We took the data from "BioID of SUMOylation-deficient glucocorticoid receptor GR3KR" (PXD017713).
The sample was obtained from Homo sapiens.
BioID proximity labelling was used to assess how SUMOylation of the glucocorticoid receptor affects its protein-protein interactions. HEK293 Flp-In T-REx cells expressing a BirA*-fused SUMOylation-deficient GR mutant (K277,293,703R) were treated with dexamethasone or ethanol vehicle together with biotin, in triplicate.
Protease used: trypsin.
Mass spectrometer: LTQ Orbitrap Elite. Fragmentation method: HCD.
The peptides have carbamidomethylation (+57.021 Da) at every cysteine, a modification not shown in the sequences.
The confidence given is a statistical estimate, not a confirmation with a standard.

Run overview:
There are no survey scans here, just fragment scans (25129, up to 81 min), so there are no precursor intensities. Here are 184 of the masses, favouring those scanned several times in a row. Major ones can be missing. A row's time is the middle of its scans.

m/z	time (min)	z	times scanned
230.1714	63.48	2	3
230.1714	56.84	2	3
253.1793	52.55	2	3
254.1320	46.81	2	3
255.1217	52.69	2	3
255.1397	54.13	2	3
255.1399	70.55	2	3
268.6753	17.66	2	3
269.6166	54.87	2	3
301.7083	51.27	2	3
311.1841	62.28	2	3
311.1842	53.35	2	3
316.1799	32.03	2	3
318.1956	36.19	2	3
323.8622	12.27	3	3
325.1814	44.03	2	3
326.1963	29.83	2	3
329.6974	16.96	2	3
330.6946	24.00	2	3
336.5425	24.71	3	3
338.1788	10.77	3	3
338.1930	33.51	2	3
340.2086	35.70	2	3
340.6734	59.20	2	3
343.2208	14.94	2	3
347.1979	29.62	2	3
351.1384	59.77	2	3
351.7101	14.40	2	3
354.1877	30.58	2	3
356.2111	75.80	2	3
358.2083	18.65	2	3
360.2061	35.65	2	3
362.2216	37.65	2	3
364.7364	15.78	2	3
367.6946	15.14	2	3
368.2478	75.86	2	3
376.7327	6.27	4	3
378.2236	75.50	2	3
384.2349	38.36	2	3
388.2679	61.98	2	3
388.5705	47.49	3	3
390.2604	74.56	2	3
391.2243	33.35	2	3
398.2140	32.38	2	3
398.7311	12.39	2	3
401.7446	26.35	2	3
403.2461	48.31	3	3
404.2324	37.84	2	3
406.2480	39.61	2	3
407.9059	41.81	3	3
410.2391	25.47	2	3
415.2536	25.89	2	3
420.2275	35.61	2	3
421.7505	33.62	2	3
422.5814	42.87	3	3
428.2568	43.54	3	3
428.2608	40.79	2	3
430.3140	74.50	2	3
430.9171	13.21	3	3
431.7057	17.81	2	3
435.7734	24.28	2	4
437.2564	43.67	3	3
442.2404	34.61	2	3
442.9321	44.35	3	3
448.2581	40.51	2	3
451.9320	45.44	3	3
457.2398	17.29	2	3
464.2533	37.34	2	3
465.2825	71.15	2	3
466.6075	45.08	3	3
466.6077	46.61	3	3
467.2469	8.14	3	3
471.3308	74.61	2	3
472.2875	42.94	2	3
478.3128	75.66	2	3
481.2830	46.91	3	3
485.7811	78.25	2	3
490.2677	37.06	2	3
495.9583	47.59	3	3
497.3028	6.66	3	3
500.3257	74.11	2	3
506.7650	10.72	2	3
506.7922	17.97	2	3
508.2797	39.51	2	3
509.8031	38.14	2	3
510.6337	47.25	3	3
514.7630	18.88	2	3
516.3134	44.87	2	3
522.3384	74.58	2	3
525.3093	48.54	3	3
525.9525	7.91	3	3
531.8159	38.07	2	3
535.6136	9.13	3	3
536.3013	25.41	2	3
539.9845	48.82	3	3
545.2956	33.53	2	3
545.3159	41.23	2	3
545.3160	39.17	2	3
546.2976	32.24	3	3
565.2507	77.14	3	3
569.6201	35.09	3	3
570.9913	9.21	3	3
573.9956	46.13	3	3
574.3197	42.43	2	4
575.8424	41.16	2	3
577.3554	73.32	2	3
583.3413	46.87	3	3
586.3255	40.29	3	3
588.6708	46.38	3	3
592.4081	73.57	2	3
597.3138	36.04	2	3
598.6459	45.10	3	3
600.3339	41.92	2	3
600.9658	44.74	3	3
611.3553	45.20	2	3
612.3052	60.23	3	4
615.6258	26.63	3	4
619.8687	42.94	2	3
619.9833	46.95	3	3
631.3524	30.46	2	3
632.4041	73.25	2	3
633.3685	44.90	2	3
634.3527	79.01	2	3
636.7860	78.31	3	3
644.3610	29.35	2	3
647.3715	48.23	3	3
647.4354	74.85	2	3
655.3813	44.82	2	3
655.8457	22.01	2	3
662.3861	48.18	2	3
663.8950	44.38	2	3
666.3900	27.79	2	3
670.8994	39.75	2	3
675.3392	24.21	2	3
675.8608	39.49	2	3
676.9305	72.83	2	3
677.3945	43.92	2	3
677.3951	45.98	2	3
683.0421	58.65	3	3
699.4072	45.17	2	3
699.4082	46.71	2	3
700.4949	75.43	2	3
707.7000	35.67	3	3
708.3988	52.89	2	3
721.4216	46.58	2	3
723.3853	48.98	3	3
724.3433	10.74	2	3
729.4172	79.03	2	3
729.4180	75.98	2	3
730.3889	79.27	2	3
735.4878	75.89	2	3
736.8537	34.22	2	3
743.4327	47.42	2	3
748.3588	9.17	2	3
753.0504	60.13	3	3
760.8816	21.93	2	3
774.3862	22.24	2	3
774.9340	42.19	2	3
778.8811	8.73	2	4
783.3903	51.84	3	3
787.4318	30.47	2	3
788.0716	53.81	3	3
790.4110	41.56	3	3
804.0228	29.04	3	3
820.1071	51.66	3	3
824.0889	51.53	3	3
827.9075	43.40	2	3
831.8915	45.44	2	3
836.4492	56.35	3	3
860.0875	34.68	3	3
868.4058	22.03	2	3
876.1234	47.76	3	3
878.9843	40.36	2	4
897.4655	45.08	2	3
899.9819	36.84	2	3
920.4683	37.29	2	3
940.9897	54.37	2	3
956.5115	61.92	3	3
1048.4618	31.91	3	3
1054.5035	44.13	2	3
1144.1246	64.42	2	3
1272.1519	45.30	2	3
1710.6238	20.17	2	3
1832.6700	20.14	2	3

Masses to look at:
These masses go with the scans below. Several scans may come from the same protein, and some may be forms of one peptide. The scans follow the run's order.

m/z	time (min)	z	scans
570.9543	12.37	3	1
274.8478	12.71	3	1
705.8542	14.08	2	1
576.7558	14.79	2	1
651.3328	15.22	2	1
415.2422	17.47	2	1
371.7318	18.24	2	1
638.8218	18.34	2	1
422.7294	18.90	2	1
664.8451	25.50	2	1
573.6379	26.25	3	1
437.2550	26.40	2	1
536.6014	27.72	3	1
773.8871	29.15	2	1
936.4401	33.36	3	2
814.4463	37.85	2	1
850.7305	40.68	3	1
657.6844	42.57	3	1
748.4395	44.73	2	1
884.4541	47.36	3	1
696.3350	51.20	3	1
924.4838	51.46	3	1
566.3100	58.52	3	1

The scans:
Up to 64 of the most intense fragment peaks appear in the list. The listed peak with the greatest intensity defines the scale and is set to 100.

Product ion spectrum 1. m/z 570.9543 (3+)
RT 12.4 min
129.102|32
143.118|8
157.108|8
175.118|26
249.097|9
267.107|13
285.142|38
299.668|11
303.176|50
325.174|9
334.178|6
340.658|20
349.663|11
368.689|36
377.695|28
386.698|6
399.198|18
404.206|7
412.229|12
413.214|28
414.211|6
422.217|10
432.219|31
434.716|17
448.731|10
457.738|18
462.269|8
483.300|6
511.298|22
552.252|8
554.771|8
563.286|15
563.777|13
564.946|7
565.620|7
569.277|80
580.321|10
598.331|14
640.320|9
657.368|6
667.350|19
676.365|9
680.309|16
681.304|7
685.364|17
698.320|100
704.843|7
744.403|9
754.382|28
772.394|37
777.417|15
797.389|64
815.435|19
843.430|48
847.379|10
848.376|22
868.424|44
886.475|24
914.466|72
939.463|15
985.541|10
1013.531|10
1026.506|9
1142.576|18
Ranking:
* RPASVSSSAAVEHEQR [very high, 99%]
Source protein: Interferon regulatory factor 2-binding protein 2 (IRF2BP2, Q7Z5L9)
Peak identities: 698.320 is y(5) | 569.277 is y(4) | 914.466 is b(10) | 797.389 is y(6) | 303.176 is y(2) | 843.430 is b(9) | 868.424 is y(7) | 285.142 is y(4) 2+ | 772.394 is b(8) | 432.219 is y(3) | 754.382 is b(8)-H2O | 413.214 is b(9)-H2O 2+ | 377.695 is b(8)-H2O 2+ | 175.118 is y(1) | 886.475 is a(10) | 511.298 is b(5) | 340.658 is y(5)-H2O 2+ | 667.350 is b(7)-H2O | 815.435 is a(9) | 1142.576 is b(12) | 399.198 is y(6) 2+ | 457.738 is b(10) 2+ | 434.716 is y(7) 2+ | 685.364 is b(7) | 680.309 is y(5)-H2O | 939.463 is y(8) | 598.331 is b(6) | 267.107 is internal EH | 412.229 is b(4) | 349.663 is y(5) 2+ | 299.668 is b(6) 2+ | 448.731 is b(10)-H2O 2+ | 422.217 is b(9) 2+ | 1013.531 is b(11) | 580.321 is b(6)-H2O | 985.541 is a(11) | 249.097 is internal EH-H2O | 640.320 is b(13) 2+ | 744.403 is a(8) | 552.252 is y(4)-NH3 | 157.108 is y(1)-H2O | 564.946 is precursor-H2O 3+ | 704.843 is b(14) 2+ | 334.178 is b(7)-H2O 2+ | 483.300 is a(5) | 657.368 is a(7) | 386.698 is b(8) 2+ | 414.211 is y(3)-H2O

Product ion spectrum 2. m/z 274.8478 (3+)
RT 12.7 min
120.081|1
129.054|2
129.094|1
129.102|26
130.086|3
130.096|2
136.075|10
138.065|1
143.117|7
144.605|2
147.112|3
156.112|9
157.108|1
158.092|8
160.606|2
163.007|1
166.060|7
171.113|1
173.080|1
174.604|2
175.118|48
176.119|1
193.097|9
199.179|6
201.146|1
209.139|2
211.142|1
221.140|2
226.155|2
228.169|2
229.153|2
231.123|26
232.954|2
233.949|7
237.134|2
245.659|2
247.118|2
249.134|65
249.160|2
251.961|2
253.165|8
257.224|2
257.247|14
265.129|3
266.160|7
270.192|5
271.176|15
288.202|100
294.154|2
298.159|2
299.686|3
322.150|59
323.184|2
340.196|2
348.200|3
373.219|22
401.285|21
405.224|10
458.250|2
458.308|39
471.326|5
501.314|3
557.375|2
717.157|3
Ranking:
* KHVGLLR [very high, 99%]
Source protein: Double-strand break repair protein MRE11 (MRE11, P49959)
Peak identities: 288.202 is y(2) | 249.134 is b(2)-NH3 | 175.118 is y(1) | 458.308 is y(4) | 401.285 is y(3) | 271.176 is y(2)-NH3 | 405.224 is b(4)-NH3 | 158.092 is y(1)-NH3 | 266.160 is b(2) | 143.117 is internal GL-CO | 270.192 is y(2)-H2O | 348.200 is b(3)-NH3 | 557.375 is y(5) | 237.134 is internal HV | 144.605 is y(2) 2+ | 174.604 is b(3)-NH3 2+ | 294.154 is internal HVG | 209.139 is internal HV-CO | 171.113 is internal GL | 201.146 is y(3) 2+ | 157.108 is y(1)-H2O

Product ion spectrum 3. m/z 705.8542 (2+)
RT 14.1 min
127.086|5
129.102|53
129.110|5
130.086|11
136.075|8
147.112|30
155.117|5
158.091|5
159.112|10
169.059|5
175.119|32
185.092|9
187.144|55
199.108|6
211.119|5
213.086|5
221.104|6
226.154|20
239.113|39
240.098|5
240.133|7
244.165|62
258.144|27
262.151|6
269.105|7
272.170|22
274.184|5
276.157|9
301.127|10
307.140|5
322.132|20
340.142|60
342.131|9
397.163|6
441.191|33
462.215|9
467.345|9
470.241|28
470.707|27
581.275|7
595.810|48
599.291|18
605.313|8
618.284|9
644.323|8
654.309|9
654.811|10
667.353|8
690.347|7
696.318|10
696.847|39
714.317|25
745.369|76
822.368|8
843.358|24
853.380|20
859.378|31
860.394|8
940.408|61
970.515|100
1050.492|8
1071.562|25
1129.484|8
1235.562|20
Ranking:
* AMHTPKPSVGEEK [very high, 99%]
Source protein: Proliferation marker protein Ki-67 (MKI67, P46013)
Peak identities: 970.515 is y(9) | 745.369 is y(7) | 340.142 is b(3) | 129.102 is y(1)-H2O | 595.810 is y(11)-H2O 2+ | 696.847 is precursor-H2O 2+ | 441.191 is b(4) | 147.112 is y(1) | 258.144 is y(2)-H2O | 1071.562 is y(10) | 322.132 is b(3)-H2O | 130.086 is y(1)-NH3 | 462.215 is y(4) | 276.157 is y(2)

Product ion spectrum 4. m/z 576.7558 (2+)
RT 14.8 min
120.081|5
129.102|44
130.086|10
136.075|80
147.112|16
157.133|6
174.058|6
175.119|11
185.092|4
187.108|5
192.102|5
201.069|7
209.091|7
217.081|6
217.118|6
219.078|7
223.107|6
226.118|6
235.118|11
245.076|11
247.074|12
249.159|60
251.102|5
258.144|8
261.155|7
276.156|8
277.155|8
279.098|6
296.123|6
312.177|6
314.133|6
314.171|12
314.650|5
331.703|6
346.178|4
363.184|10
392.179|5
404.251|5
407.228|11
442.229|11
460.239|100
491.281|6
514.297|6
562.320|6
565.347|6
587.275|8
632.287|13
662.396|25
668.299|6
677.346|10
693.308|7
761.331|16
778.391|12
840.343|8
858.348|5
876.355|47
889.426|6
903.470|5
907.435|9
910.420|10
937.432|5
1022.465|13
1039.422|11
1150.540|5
Ranking:
* LYDEGDPSEK [very high, 99%]
Source protein: Nucleus accumbens-associated protein 1 (NACC1, Q96RE7)
Peak identities: 460.239 is y(4) | 136.075 is Y immonium | 249.159 is a(2) | 876.355 is y(8) | 129.102 is y(1)-H2O | 761.331 is y(7) | 147.112 is y(1) | 632.287 is y(6) | 245.076 is internal DE | 442.229 is y(4)-H2O | 1039.422 is y(9) | 130.086 is y(1)-NH3 | 363.184 is y(3) | 258.144 is y(2)-H2O | 277.155 is b(2) | 276.156 is y(2) | 314.133 is internal PSE | 217.081 is internal SE | 279.098 is internal YD | 296.123 is internal PSE-H2O | 392.179 is b(3) | 858.348 is y(8)-H2O | 251.102 is internal YD-CO | 185.092 is internal PS

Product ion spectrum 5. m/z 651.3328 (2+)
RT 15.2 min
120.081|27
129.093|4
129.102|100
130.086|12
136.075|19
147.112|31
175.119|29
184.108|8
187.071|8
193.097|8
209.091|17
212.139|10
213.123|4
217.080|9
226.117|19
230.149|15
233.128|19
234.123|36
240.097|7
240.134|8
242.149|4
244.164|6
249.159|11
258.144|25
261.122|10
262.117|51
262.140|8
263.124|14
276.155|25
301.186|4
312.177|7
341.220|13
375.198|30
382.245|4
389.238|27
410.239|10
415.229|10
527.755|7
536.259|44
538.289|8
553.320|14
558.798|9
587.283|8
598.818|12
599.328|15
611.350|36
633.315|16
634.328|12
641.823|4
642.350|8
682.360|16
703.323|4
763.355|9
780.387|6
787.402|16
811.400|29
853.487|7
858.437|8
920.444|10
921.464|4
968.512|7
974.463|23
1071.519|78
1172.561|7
Ranking:
* KTPYEEQLHR isolated at M+1 [high, 90%]
Source protein: Paired amphipathic helix protein Sin3b (SIN3B, O75182)
Peak identities: 1071.519 is y(8) | 536.259 is y(8) 2+ | 175.119 is y(1) | 811.400 is y(6) | 974.463 is y(7) | 136.075 is Y immonium | 682.360 is y(5) | 230.149 is b(2) | 553.320 is y(4) | 212.139 is b(2)-H2O | 1172.561 is y(9) | 312.177 is y(2) | 527.755 is y(8)-NH3 2+ | 213.123 is b(2)-NH3 | 641.823 is precursor-H2O 2+

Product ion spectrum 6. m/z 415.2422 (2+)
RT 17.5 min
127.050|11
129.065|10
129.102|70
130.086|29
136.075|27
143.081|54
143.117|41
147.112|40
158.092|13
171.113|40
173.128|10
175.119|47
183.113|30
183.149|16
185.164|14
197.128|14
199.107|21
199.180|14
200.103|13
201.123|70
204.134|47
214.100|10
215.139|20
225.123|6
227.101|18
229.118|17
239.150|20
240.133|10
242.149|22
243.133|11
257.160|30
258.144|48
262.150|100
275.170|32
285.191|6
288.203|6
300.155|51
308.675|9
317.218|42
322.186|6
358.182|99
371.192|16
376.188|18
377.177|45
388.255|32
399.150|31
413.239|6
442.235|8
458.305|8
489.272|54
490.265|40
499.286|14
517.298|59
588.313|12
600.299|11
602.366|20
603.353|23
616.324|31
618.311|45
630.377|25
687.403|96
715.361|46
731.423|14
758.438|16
Ranking:
* AAGIEIQK [very high, 99%]
Source protein: Cell division cycle 5-like protein (CDC5L, Q99459)
Peak identities: 687.403 is y(6) | 129.102 is y(1)-H2O | 517.298 is y(4) | 143.081 is b(2) | 300.155 is internal GIE | 258.144 is y(2)-NH3 | 147.112 is y(1) | 275.170 is y(2) | 388.255 is y(3) | 257.160 is y(2)-H2O | 130.086 is y(1)-NH3 | 630.377 is y(5) | 242.149 is internal AGI | 371.192 is internal EIQ | 758.438 is y(7) | 499.286 is y(4)-H2O | 200.103 is b(3) | 413.239 is internal GIEI

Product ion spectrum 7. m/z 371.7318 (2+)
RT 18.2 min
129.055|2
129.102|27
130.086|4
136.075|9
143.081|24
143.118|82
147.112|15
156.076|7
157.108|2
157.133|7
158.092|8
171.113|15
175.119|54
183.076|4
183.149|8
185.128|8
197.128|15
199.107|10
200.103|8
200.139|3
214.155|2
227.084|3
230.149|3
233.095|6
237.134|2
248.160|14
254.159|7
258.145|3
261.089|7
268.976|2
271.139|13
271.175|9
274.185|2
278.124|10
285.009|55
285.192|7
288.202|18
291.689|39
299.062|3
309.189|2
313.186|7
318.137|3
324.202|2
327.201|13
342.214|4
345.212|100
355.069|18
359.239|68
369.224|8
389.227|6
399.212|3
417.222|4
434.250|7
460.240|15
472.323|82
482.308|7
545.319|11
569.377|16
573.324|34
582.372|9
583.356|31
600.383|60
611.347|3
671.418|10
Ranking:
* AAQLAIR [very high, 99%]
Source protein: Large ribosomal subunit protein eL32 (RPL32, P62910)
Peak identities: 472.323 is y(4) | 359.239 is y(3) | 600.383 is y(5) | 175.119 is y(1) | 583.356 is y(5)-NH3 | 143.081 is b(2) | 288.202 is y(2) | 271.139 is b(3) | 671.418 is y(6) | 271.175 is y(2)-NH3 | 158.092 is y(1)-NH3 | 313.186 is internal AQL | 342.214 is y(3)-NH3 | 157.108 is y(1)-H2O

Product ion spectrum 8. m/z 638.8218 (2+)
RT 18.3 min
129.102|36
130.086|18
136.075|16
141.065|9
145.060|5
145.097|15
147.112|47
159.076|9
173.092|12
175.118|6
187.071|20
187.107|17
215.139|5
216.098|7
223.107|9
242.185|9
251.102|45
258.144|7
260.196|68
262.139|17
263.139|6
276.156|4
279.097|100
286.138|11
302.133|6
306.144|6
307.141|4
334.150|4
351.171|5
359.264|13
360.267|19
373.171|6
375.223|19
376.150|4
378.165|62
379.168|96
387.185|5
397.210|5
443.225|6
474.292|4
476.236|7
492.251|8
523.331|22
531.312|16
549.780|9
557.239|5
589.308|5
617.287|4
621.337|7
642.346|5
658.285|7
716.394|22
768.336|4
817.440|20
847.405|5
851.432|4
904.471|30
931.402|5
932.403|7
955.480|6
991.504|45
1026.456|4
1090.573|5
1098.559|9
Ranking:
* ADVSSTGQGVIDK [very high, 99%]
Source protein: Nuclear receptor coactivator 3 (NCOA3, Q9Y6Q9)
Peak identities: 147.112 is y(1) | 991.504 is y(10) | 129.102 is y(1)-H2O | 904.471 is y(9) | 716.394 is y(7) | 817.440 is y(8) | 187.071 is b(2) | 375.223 is y(3) | 130.086 is y(1)-NH3 | 262.139 is y(2) | 531.312 is y(5) | 286.138 is b(3) | 159.076 is a(2) | 258.144 is a(3) | 302.133 is internal DVS | 373.171 is b(4) | 642.346 is y(6)-NH3 | 1090.573 is y(11) | 474.292 is y(4)

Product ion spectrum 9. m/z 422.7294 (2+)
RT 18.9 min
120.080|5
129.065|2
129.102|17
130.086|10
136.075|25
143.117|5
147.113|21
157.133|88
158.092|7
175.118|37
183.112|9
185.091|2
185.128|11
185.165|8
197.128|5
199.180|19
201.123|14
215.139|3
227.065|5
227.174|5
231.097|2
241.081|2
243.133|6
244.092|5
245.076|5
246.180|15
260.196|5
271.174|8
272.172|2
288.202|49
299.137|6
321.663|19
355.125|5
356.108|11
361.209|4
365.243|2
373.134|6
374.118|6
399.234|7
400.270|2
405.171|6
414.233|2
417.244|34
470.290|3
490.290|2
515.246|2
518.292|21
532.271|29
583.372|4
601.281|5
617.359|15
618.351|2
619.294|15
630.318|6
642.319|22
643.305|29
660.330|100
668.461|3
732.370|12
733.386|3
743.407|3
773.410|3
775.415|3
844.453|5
Ranking:
* AIQDEIR [high, 90%]
* ALQDELR [very low, 10%]
Source protein: Mitotic spindle assembly checkpoint protein MAD2A (MAD2L1, Q13257) (or a close relative)
Peak identities for the first candidate: 660.330 is y(5) | 157.133 is a(2) | 288.202 is y(2) | 175.118 is y(1) | 417.244 is y(3) | 532.271 is y(4) | 643.305 is y(5)-NH3 | 642.319 is y(5)-H2O | 321.663 is y(5)-H2O 2+ | 185.128 is b(2) | 271.174 is y(2)-NH3 | 399.234 is y(3)-H2O | 158.092 is y(1)-NH3 | 243.133 is internal EI | 373.134 is internal QDE | 844.453 is precursor | 244.092 is internal QD | 245.076 is internal DE | 227.065 is internal DE-H2O | 355.125 is internal QDE-H2O | 773.410 is y(6) | 215.139 is internal EI-CO | 515.246 is y(4)-NH3

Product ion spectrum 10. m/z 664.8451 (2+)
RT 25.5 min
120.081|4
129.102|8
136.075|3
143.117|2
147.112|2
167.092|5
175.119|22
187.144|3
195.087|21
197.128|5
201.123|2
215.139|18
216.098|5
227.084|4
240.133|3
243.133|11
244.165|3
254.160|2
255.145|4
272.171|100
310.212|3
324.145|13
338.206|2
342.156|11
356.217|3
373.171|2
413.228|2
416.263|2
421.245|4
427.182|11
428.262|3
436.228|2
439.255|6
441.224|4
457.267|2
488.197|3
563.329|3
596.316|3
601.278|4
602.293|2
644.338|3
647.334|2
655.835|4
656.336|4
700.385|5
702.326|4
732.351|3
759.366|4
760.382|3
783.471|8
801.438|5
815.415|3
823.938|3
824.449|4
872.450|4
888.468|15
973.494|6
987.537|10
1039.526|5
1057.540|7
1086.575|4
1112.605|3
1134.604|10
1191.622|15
Ranking:
* HGFVSTHFLQR [very high, 99%]
Source protein: Nuclear receptor coactivator 3 (NCOA3, Q9Y6Q9)
Peak identities: 175.119 is y(1) | 195.087 is b(2) | 1191.622 is y(10) | 888.468 is y(7) | 324.145 is b(3)-H2O | 342.156 is b(3) | 987.537 is y(8) | 1134.604 is y(9) | 801.438 is y(6) | 700.385 is y(5) | 167.092 is a(2) | 656.336 is precursor-NH3 2+ | 120.081 is F immonium | 441.224 is b(4) | 655.835 is precursor-H2O 2+ | 563.329 is y(4) | 596.316 is y(10) 2+ | 413.228 is a(4) | 436.228 is y(7)-NH3 2+ | 416.263 is y(3)
Probably mixed in: ELLTLDEKDPR (2+), giving 243.133 is b(2) | 272.171 is y(2) | 356.217 is b(3) | 457.267 is b(4) | 644.338 is y(5) | 759.366 is y(6) | 872.450 is y(7) | 973.494 is y(8) | 1057.540 is b(9) | 1086.575 is y(9)

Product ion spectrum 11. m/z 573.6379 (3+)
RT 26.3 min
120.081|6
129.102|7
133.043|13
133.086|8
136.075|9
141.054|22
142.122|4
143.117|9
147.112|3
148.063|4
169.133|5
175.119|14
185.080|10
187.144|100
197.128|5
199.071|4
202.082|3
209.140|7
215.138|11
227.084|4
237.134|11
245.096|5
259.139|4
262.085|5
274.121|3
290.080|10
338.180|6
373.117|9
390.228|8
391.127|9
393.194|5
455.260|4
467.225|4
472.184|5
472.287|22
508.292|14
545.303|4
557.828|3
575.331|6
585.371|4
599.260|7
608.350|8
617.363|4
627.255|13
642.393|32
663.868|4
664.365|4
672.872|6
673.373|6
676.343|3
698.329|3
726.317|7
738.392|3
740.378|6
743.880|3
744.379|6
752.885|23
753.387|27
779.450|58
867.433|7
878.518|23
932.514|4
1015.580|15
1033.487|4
Ranking:
* TLCETVHVHGLPVTR [very high, 99%]
Source protein: Paired amphipathic helix protein Sin3b (SIN3B, O75182)
Peak identities: 187.144 is a(2) | 779.450 is y(7) | 642.393 is y(6) | 753.387 is y(13) 2+ M+1 | 878.518 is y(8) | 752.885 is y(13) 2+ | 472.287 is y(4) | 1015.580 is y(9) | 175.119 is y(1) | 508.292 is y(9) 2+ | 133.043 is C(cam) immonium | 215.138 is b(2) | 237.134 is internal VH | 290.080 is internal CE | 373.117 is internal CET-H2O | 391.127 is internal CET | 608.350 is y(11) 2+ | 390.228 is y(7) 2+ | 209.140 is internal VH-CO | 338.180 is internal TVH | 673.373 is y(12) 2+ M+1 | 672.872 is y(12) 2+ | 744.379 is y(13)-NH3 2+ | 262.085 is internal CE-CO | 197.128 is b(2)-H2O | 455.260 is y(4)-NH3 | 585.371 is y(5) | 664.365 is y(12)-H2O 2+ M+1 | 259.139 is y(2)-NH3 | 663.868 is y(12)-H2O 2+ | 467.225 is internal ETVH | 743.880 is y(13)-H2O 2+ | 274.121 is internal LC | 557.828 is y(10) 2+

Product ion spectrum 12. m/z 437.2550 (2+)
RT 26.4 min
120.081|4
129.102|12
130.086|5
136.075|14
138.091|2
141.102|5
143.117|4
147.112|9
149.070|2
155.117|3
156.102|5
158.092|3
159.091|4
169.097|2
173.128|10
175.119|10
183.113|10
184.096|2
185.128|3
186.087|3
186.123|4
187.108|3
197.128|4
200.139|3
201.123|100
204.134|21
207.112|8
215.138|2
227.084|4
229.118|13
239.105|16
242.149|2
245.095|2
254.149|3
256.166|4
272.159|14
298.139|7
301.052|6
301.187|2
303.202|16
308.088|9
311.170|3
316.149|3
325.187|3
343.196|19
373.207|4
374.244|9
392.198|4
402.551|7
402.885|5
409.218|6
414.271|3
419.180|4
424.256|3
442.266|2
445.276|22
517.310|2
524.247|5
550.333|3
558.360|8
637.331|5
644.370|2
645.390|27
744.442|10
Ranking:
* DLSIAAVGK [very high, 99%]
Source protein: Paired amphipathic helix protein Sin3b (SIN3B, O75182)
Peak identities: 201.123 is a(2) | 645.390 is y(7) | 445.276 is y(5) | 204.134 is y(2) | 343.196 is internal SIAA | 303.202 is y(3) | 272.159 is internal SIA | 229.118 is b(2) | 129.102 is y(1)-H2O | 147.112 is y(1) | 558.360 is y(6) | 298.139 is b(3)-H2O | 130.086 is y(1)-NH3 | 186.123 is y(2)-H2O | 256.166 is internal IAA | 316.149 is b(3) | 187.108 is y(2)-NH3 | 254.149 is internal SIA-H2O | 185.128 is internal IA | 242.149 is internal AAV

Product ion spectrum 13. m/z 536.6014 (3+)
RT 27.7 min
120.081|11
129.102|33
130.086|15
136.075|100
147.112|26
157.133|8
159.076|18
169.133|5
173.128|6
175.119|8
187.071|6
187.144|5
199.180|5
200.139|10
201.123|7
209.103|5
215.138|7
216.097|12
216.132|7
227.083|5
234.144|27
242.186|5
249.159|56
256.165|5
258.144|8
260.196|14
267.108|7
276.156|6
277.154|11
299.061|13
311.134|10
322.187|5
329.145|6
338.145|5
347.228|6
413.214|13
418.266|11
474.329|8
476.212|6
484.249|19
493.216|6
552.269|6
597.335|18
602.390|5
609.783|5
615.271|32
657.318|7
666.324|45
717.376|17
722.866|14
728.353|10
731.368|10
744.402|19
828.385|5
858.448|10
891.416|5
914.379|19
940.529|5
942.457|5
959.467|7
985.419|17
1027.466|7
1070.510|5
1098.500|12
Ranking:
* YLLDRDDPSDALSK [very high, 99%]
Source protein: Nuclear receptor coactivator 3 (NCOA3, Q9Y6Q9)
Peak identities: 136.075 is Y immonium | 249.159 is a(2) | 666.324 is y(12) 2+ | 129.102 is y(1)-H2O | 234.144 is y(2) | 147.112 is y(1) | 159.076 is internal DA-CO | 717.376 is y(7) | 130.086 is y(1)-NH3 | 722.866 is y(13) 2+ | 277.154 is b(2) | 418.266 is y(4) | 258.144 is y(5)-H2O 2+ | 657.318 is y(12)-H2O 2+ | 201.123 is y(4)-NH3 2+ | 216.132 is y(2)-H2O | 552.269 is y(10) 2+ | 347.228 is y(3) | 187.071 is internal DA | 609.783 is y(11) 2+ | 891.416 is b(7)

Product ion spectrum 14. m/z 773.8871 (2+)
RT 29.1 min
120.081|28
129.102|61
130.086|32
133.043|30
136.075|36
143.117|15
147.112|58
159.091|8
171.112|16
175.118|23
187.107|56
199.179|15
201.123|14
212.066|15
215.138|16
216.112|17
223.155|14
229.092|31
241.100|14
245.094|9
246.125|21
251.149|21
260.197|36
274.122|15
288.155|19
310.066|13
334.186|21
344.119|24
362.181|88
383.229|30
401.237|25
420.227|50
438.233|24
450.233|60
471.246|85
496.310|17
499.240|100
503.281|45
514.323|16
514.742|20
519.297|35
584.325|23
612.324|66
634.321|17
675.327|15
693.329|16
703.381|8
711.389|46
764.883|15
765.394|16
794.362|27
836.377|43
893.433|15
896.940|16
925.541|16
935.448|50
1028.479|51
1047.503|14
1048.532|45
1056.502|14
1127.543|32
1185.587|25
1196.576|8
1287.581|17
Ranking:
* (-17.03)-QLHHLVSDDVCLK [very high, 99%]
Source protein: Paired amphipathic helix protein Sin3b (SIN3B, O75182)
Peak identities: 499.240 is b(4) | 362.181 is b(3) | 471.246 is a(4) | 612.324 is b(5) | 129.102 is y(1)-H2O | 147.112 is y(1) | 187.107 is internal VS | 1028.479 is b(9) | 420.227 is y(3) | 935.448 is y(8) | 711.389 is b(6) | 1048.532 is y(9) | 836.377 is y(7) | 260.197 is y(2) | 519.297 is y(4) | 1127.543 is b(10) | 130.086 is y(1)-NH3 | 133.043 is C(cam) immonium | 1185.587 is y(10) | 584.325 is a(5) | 334.186 is a(3) | 251.149 is internal LH | 246.125 is internal CL-CO | 514.742 is b(9) 2+ | 1287.581 is b(11) | 634.321 is y(5) | 764.883 is precursor-H2O 2+ | 274.122 is internal CL | 223.155 is internal LH-CO

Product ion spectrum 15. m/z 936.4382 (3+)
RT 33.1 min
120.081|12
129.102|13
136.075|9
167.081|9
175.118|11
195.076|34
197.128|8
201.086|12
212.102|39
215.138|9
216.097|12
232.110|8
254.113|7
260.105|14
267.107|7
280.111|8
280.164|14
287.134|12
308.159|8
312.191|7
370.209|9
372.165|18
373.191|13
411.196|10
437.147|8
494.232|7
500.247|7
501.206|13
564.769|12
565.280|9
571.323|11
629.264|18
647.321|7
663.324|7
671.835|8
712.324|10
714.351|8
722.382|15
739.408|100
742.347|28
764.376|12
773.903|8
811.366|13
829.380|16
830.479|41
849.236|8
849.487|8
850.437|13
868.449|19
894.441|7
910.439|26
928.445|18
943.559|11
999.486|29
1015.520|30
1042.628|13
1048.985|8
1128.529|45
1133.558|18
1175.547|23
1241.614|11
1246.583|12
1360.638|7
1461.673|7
Ranking: none found

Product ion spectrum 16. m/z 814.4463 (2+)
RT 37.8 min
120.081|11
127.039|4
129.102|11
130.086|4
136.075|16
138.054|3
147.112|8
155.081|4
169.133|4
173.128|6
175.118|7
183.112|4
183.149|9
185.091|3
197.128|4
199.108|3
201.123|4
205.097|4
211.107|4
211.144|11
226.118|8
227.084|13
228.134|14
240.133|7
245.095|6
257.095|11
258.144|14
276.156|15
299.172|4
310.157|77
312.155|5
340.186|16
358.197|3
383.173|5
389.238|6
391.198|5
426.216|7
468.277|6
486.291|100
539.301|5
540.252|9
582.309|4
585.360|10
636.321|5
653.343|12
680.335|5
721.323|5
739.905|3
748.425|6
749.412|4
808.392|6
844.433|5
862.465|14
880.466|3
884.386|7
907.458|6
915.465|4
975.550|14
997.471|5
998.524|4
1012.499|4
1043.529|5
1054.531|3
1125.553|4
Ranking:
* INAK(+226.08)LNYVPLEK [high, 90%]
Source protein: Probable ATP-dependent RNA helicase DDX46 (DDX46, Q7L014)
Peak identities: 486.291 is y(4) | 340.186 is internal PLE | 136.075 is Y immonium | 276.156 is y(2) | 258.144 is y(2)-H2O | 862.465 is y(7) | 975.550 is y(8) | 228.134 is b(2) | 653.343 is b(4) | 211.144 is internal PL | 129.102 is y(1)-H2O | 585.360 is y(5) | 183.149 is internal PL-CO | 147.112 is y(1) | 426.216 is internal AK(+226.08) | 389.238 is y(3) | 468.277 is y(4)-H2O | 748.425 is y(6) | 1043.529 is b(7) | 391.198 is internal LNY | 636.321 is b(4)-NH3 | 539.301 is internal AK(+226.08)L | 130.086 is y(1)-NH3 | 582.309 is internal K(+226.08)LN | 197.128 is internal VP | 299.172 is b(3) | 211.107 is b(2)-NH3 | 169.133 is internal VP-CO | 880.466 is b(6)

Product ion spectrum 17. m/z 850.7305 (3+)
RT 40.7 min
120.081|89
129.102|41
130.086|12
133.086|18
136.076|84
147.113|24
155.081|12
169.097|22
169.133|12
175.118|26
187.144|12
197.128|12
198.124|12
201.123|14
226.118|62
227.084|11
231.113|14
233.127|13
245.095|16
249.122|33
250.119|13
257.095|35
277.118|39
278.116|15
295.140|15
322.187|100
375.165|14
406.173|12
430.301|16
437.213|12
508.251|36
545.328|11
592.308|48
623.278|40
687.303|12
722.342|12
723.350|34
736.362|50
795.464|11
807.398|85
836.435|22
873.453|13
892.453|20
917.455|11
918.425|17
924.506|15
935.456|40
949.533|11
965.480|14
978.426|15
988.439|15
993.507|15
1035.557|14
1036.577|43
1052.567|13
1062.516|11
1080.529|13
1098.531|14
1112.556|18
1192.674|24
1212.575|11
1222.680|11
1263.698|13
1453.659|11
Ranking:
* KPALGFYDTSEENYQALDADFR [very high, 99%]
Source protein: Cell division cycle 5-like protein (CDC5L, Q99459)
Peak identities: 322.187 is y(2) | 120.081 is F immonium | 807.398 is y(7) | 136.076 is Y immonium | 736.362 is y(6) | 623.278 is y(5) | 935.456 is y(8) | 508.251 is y(4) | 175.118 is y(1) | 169.097 is internal PA | 892.453 is b(8) | 918.425 is y(8)-NH3 | 278.116 is internal NY | 993.507 is b(9) | 1098.531 is y(9) | 1080.529 is b(10) | 250.119 is internal NY-CO | 197.128 is b(4)-NH3 2+ | 406.173 is internal NYQ | 437.213 is y(3) | 917.455 is y(8)-H2O | 1062.516 is b(10)-H2O | 1212.575 is y(10)

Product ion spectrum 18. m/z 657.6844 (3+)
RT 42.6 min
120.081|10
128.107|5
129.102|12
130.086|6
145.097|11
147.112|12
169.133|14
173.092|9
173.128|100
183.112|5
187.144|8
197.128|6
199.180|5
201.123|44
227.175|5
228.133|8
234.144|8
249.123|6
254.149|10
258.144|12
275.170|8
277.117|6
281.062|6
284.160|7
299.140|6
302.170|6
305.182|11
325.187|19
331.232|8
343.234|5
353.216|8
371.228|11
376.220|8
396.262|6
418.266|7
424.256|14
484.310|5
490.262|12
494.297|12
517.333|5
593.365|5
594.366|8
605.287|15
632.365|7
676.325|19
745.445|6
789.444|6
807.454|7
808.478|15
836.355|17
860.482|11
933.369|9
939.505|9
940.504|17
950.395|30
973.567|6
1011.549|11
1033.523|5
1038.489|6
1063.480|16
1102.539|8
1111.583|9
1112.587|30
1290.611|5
Ranking: none found
Seems to contain ions of: ISLGLPVGAVINCADNTGAK (3+), giving 147.112 is y(1) | 201.123 is b(2) | 275.170 is y(3) | 371.228 is b(4) | 376.220 is y(4) | 484.310 is b(5) | 490.262 is y(5) | 605.287 is y(6) | 676.325 is y(7) | 836.355 is y(8) | 950.395 is y(9) | 1063.480 is y(10) | 1290.611 is y(13)

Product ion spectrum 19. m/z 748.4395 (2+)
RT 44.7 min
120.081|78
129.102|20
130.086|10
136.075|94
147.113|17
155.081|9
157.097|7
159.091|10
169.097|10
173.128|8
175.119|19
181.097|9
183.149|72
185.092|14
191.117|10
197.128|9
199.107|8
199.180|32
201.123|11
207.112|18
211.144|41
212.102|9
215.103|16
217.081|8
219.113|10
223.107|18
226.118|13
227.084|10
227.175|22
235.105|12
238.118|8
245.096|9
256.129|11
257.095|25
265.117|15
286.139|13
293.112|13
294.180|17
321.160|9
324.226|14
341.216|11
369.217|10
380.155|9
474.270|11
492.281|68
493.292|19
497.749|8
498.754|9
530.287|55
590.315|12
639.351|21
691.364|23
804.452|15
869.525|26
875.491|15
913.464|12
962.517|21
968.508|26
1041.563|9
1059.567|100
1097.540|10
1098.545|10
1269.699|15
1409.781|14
Ranking:
* LLPLPSAITSQLDK [very high, 99%]
Source protein: Single-minded homolog 1 (SIM1, P81133) (or a close relative)
Peak identities: 1059.567 is y(10) | 530.287 is y(10) 2+ | 199.180 is a(2) | 691.364 is y(6) | 227.175 is b(2) | 962.517 is y(9) | 129.102 is y(1)-H2O | 147.113 is y(1) | 1269.699 is y(12) | 875.491 is y(8) | 804.452 is y(7) | 324.226 is b(3) | 590.315 is y(5) | 256.129 is internal PSA | 130.086 is y(1)-NH3 | 1041.563 is y(10)-H2O | 238.118 is internal PSA-H2O

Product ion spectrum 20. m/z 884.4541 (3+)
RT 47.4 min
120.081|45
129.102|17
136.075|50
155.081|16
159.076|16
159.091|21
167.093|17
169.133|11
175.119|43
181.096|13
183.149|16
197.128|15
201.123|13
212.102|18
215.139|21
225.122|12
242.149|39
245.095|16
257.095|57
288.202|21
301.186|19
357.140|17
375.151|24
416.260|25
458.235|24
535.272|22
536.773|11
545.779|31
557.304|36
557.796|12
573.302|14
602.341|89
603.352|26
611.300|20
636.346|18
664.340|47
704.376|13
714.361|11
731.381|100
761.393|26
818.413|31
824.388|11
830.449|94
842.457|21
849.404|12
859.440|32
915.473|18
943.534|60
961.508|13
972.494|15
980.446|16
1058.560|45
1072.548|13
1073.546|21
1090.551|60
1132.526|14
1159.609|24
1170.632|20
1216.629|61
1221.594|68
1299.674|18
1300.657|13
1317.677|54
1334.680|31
Ranking: unknown

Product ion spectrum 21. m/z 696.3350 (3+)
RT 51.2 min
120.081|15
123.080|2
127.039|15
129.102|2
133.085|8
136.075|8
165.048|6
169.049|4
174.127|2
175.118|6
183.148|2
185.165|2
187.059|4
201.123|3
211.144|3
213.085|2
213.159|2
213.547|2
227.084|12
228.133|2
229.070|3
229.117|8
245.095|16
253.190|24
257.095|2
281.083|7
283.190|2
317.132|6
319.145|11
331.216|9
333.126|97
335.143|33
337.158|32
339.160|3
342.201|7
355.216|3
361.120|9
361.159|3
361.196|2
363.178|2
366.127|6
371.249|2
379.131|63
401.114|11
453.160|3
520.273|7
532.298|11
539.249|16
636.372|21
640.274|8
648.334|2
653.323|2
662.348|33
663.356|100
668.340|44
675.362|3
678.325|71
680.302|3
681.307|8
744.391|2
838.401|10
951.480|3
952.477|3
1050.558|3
Ranking: no reliable match

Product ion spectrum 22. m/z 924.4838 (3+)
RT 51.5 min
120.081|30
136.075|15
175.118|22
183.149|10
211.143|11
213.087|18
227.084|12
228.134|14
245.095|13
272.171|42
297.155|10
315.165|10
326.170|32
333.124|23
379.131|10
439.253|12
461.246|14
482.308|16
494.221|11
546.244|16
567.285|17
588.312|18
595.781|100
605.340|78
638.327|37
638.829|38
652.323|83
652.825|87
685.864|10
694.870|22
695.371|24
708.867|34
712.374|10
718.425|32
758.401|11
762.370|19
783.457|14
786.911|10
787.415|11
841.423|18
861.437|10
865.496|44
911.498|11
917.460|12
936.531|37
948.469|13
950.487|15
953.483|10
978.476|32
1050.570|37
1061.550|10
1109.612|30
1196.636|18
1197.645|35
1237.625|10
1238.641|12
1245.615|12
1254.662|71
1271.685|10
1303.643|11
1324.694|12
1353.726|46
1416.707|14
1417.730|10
Ranking:
* VSQLFHEHPDLIVGFNAFLPLGYR isolated at M+2 [high, 90%]
Source protein: Paired amphipathic helix protein Sin3b (SIN3B, O75182)
Peak identities: 595.781 is b(10) 2+ | 652.825 is b(11) 2+ M+1 | 652.323 is b(11) 2+ | 605.340 is y(5) | 1254.662 is y(11) | 1353.726 is y(12) | 865.496 is y(7) | 1050.570 is y(9) | 936.531 is y(8) | 1197.645 is y(10) | 708.867 is b(12) 2+ | 978.476 is b(8) | 326.170 is internal PDL | 718.425 is y(6) | 120.081 is F immonium | 175.118 is y(1) | 588.312 is y(5)-NH3 | 841.423 is b(7) | 213.087 is internal PD | 950.487 is a(8) | 136.075 is Y immonium | 917.460 is b(16) 2+ | 439.253 is internal PDLI | 758.401 is b(13) 2+ | 211.143 is internal LP | 787.415 is b(14) 2+ M+1 | 1303.643 is b(11) | 297.155 is b(3)-H2O | 1237.625 is y(11)-NH3 | 786.911 is b(14) 2+ | 315.165 is b(3) | 183.149 is internal LP-CO | 712.374 is b(6)

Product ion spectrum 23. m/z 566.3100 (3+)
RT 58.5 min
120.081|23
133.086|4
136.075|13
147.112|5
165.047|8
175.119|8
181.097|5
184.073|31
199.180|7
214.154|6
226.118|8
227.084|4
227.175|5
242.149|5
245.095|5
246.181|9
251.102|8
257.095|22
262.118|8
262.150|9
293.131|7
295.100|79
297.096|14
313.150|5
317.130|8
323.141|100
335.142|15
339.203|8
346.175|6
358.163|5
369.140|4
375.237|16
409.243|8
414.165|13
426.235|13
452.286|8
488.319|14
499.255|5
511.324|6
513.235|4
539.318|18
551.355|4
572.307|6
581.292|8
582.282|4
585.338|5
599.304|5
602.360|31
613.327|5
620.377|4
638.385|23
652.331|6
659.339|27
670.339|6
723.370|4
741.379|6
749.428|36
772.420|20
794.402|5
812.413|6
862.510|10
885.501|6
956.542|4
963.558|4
Ranking:
* QILEDAAALISYYVK [very high, 99%]
Source protein: Paired amphipathic helix protein Sin3b (SIN3B, O75182)
Peak identities: 659.339 is y(5) | 772.420 is y(6) | 414.165 is internal SYY | 136.075 is Y immonium | 246.181 is y(2) | 409.243 is y(3) | 581.292 is b(5)-H2O | 572.307 is y(4) | 214.154 is a(2) | 741.379 is b(7) | 885.501 is y(7) | 812.413 is b(8) | 652.331 is b(6)-H2O | 670.339 is b(6) | 358.163 is internal LED | 242.149 is b(2) | 147.112 is y(1) | 794.402 is b(8)-H2O | 599.304 is b(5) | 723.370 is b(7)-H2O | 513.235 is internal SYYV | 956.542 is y(8)
Probably mixed in: SPQILVPTLFNLLSR (3+), giving 175.119 is y(1) | 262.150 is y(2) | 313.150 is b(3) | 375.237 is y(3) | 426.235 is b(4) | 488.319 is y(4) | 539.318 is b(5) | 602.360 is y(5) | 638.385 is b(6) | 749.428 is y(6) | 862.510 is y(7) | 963.558 is y(8)

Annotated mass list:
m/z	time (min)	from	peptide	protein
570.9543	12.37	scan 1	RPASVSSSAAVEHEQR	IRF2BP2
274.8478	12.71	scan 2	KHVGLLR	MRE11
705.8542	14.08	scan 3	AMHTPKPSVGEEK	MKI67
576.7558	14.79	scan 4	LYDEGDPSEK	NACC1
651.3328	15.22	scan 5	KTPYEEQLHR isolated at M+1	SIN3B
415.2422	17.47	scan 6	AAGIEIQK	CDC5L
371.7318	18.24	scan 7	AAQLAIR	RPL32
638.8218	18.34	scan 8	ADVSSTGQGVIDK	NCOA3
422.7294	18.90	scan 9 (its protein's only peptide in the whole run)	AIQDEIR	MAD2L1 (or a close relative) (rests on one peptide)
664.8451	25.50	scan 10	HGFVSTHFLQR	NCOA3
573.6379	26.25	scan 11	TLCETVHVHGLPVTR	SIN3B
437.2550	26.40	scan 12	DLSIAAVGK	SIN3B
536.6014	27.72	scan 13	YLLDRDDPSDALSK	NCOA3
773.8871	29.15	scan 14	(-17.03)-QLHHLVSDDVCLK	SIN3B
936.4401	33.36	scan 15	unknown	-
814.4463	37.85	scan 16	INAK(+226.08)LNYVPLEK	DDX46
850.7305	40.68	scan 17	KPALGFYDTSEENYQALDADFR	CDC5L
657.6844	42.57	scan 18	unknown	-
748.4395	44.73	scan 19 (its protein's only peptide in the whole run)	LLPLPSAITSQLDK	SIM1 (or a close relative) (rests on one peptide)
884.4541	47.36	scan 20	unknown	-
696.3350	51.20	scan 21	unknown	-
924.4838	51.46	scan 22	VSQLFHEHPDLIVGFNAFLPLGYR isolated at M+2	SIN3B
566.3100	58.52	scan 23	QILEDAAALISYYVK	SIN3B

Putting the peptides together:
- Scans 5, 11, 12, 14, 22 and 23: 6 peptides of Paired amphipathic helix protein Sin3b (SIN3B, O75182). These scans cover residues 86-109, 293-301, 477-486, 660-674, 896-908 and 1136-1150 of its 1162 residues.
- Scans 6 and 17: 2 peptides of Cell division cycle 5-like protein (CDC5L, Q99459). These scans cover residues 193-200 and 219-240 of its 802 residues.
- Scans 8, 10 and 13: 3 peptides of Nuclear receptor coactivator 3 (NCOA3, Q9Y6Q9). These scans cover residues 98-110, 361-371 and 740-753 of its 1424 residues.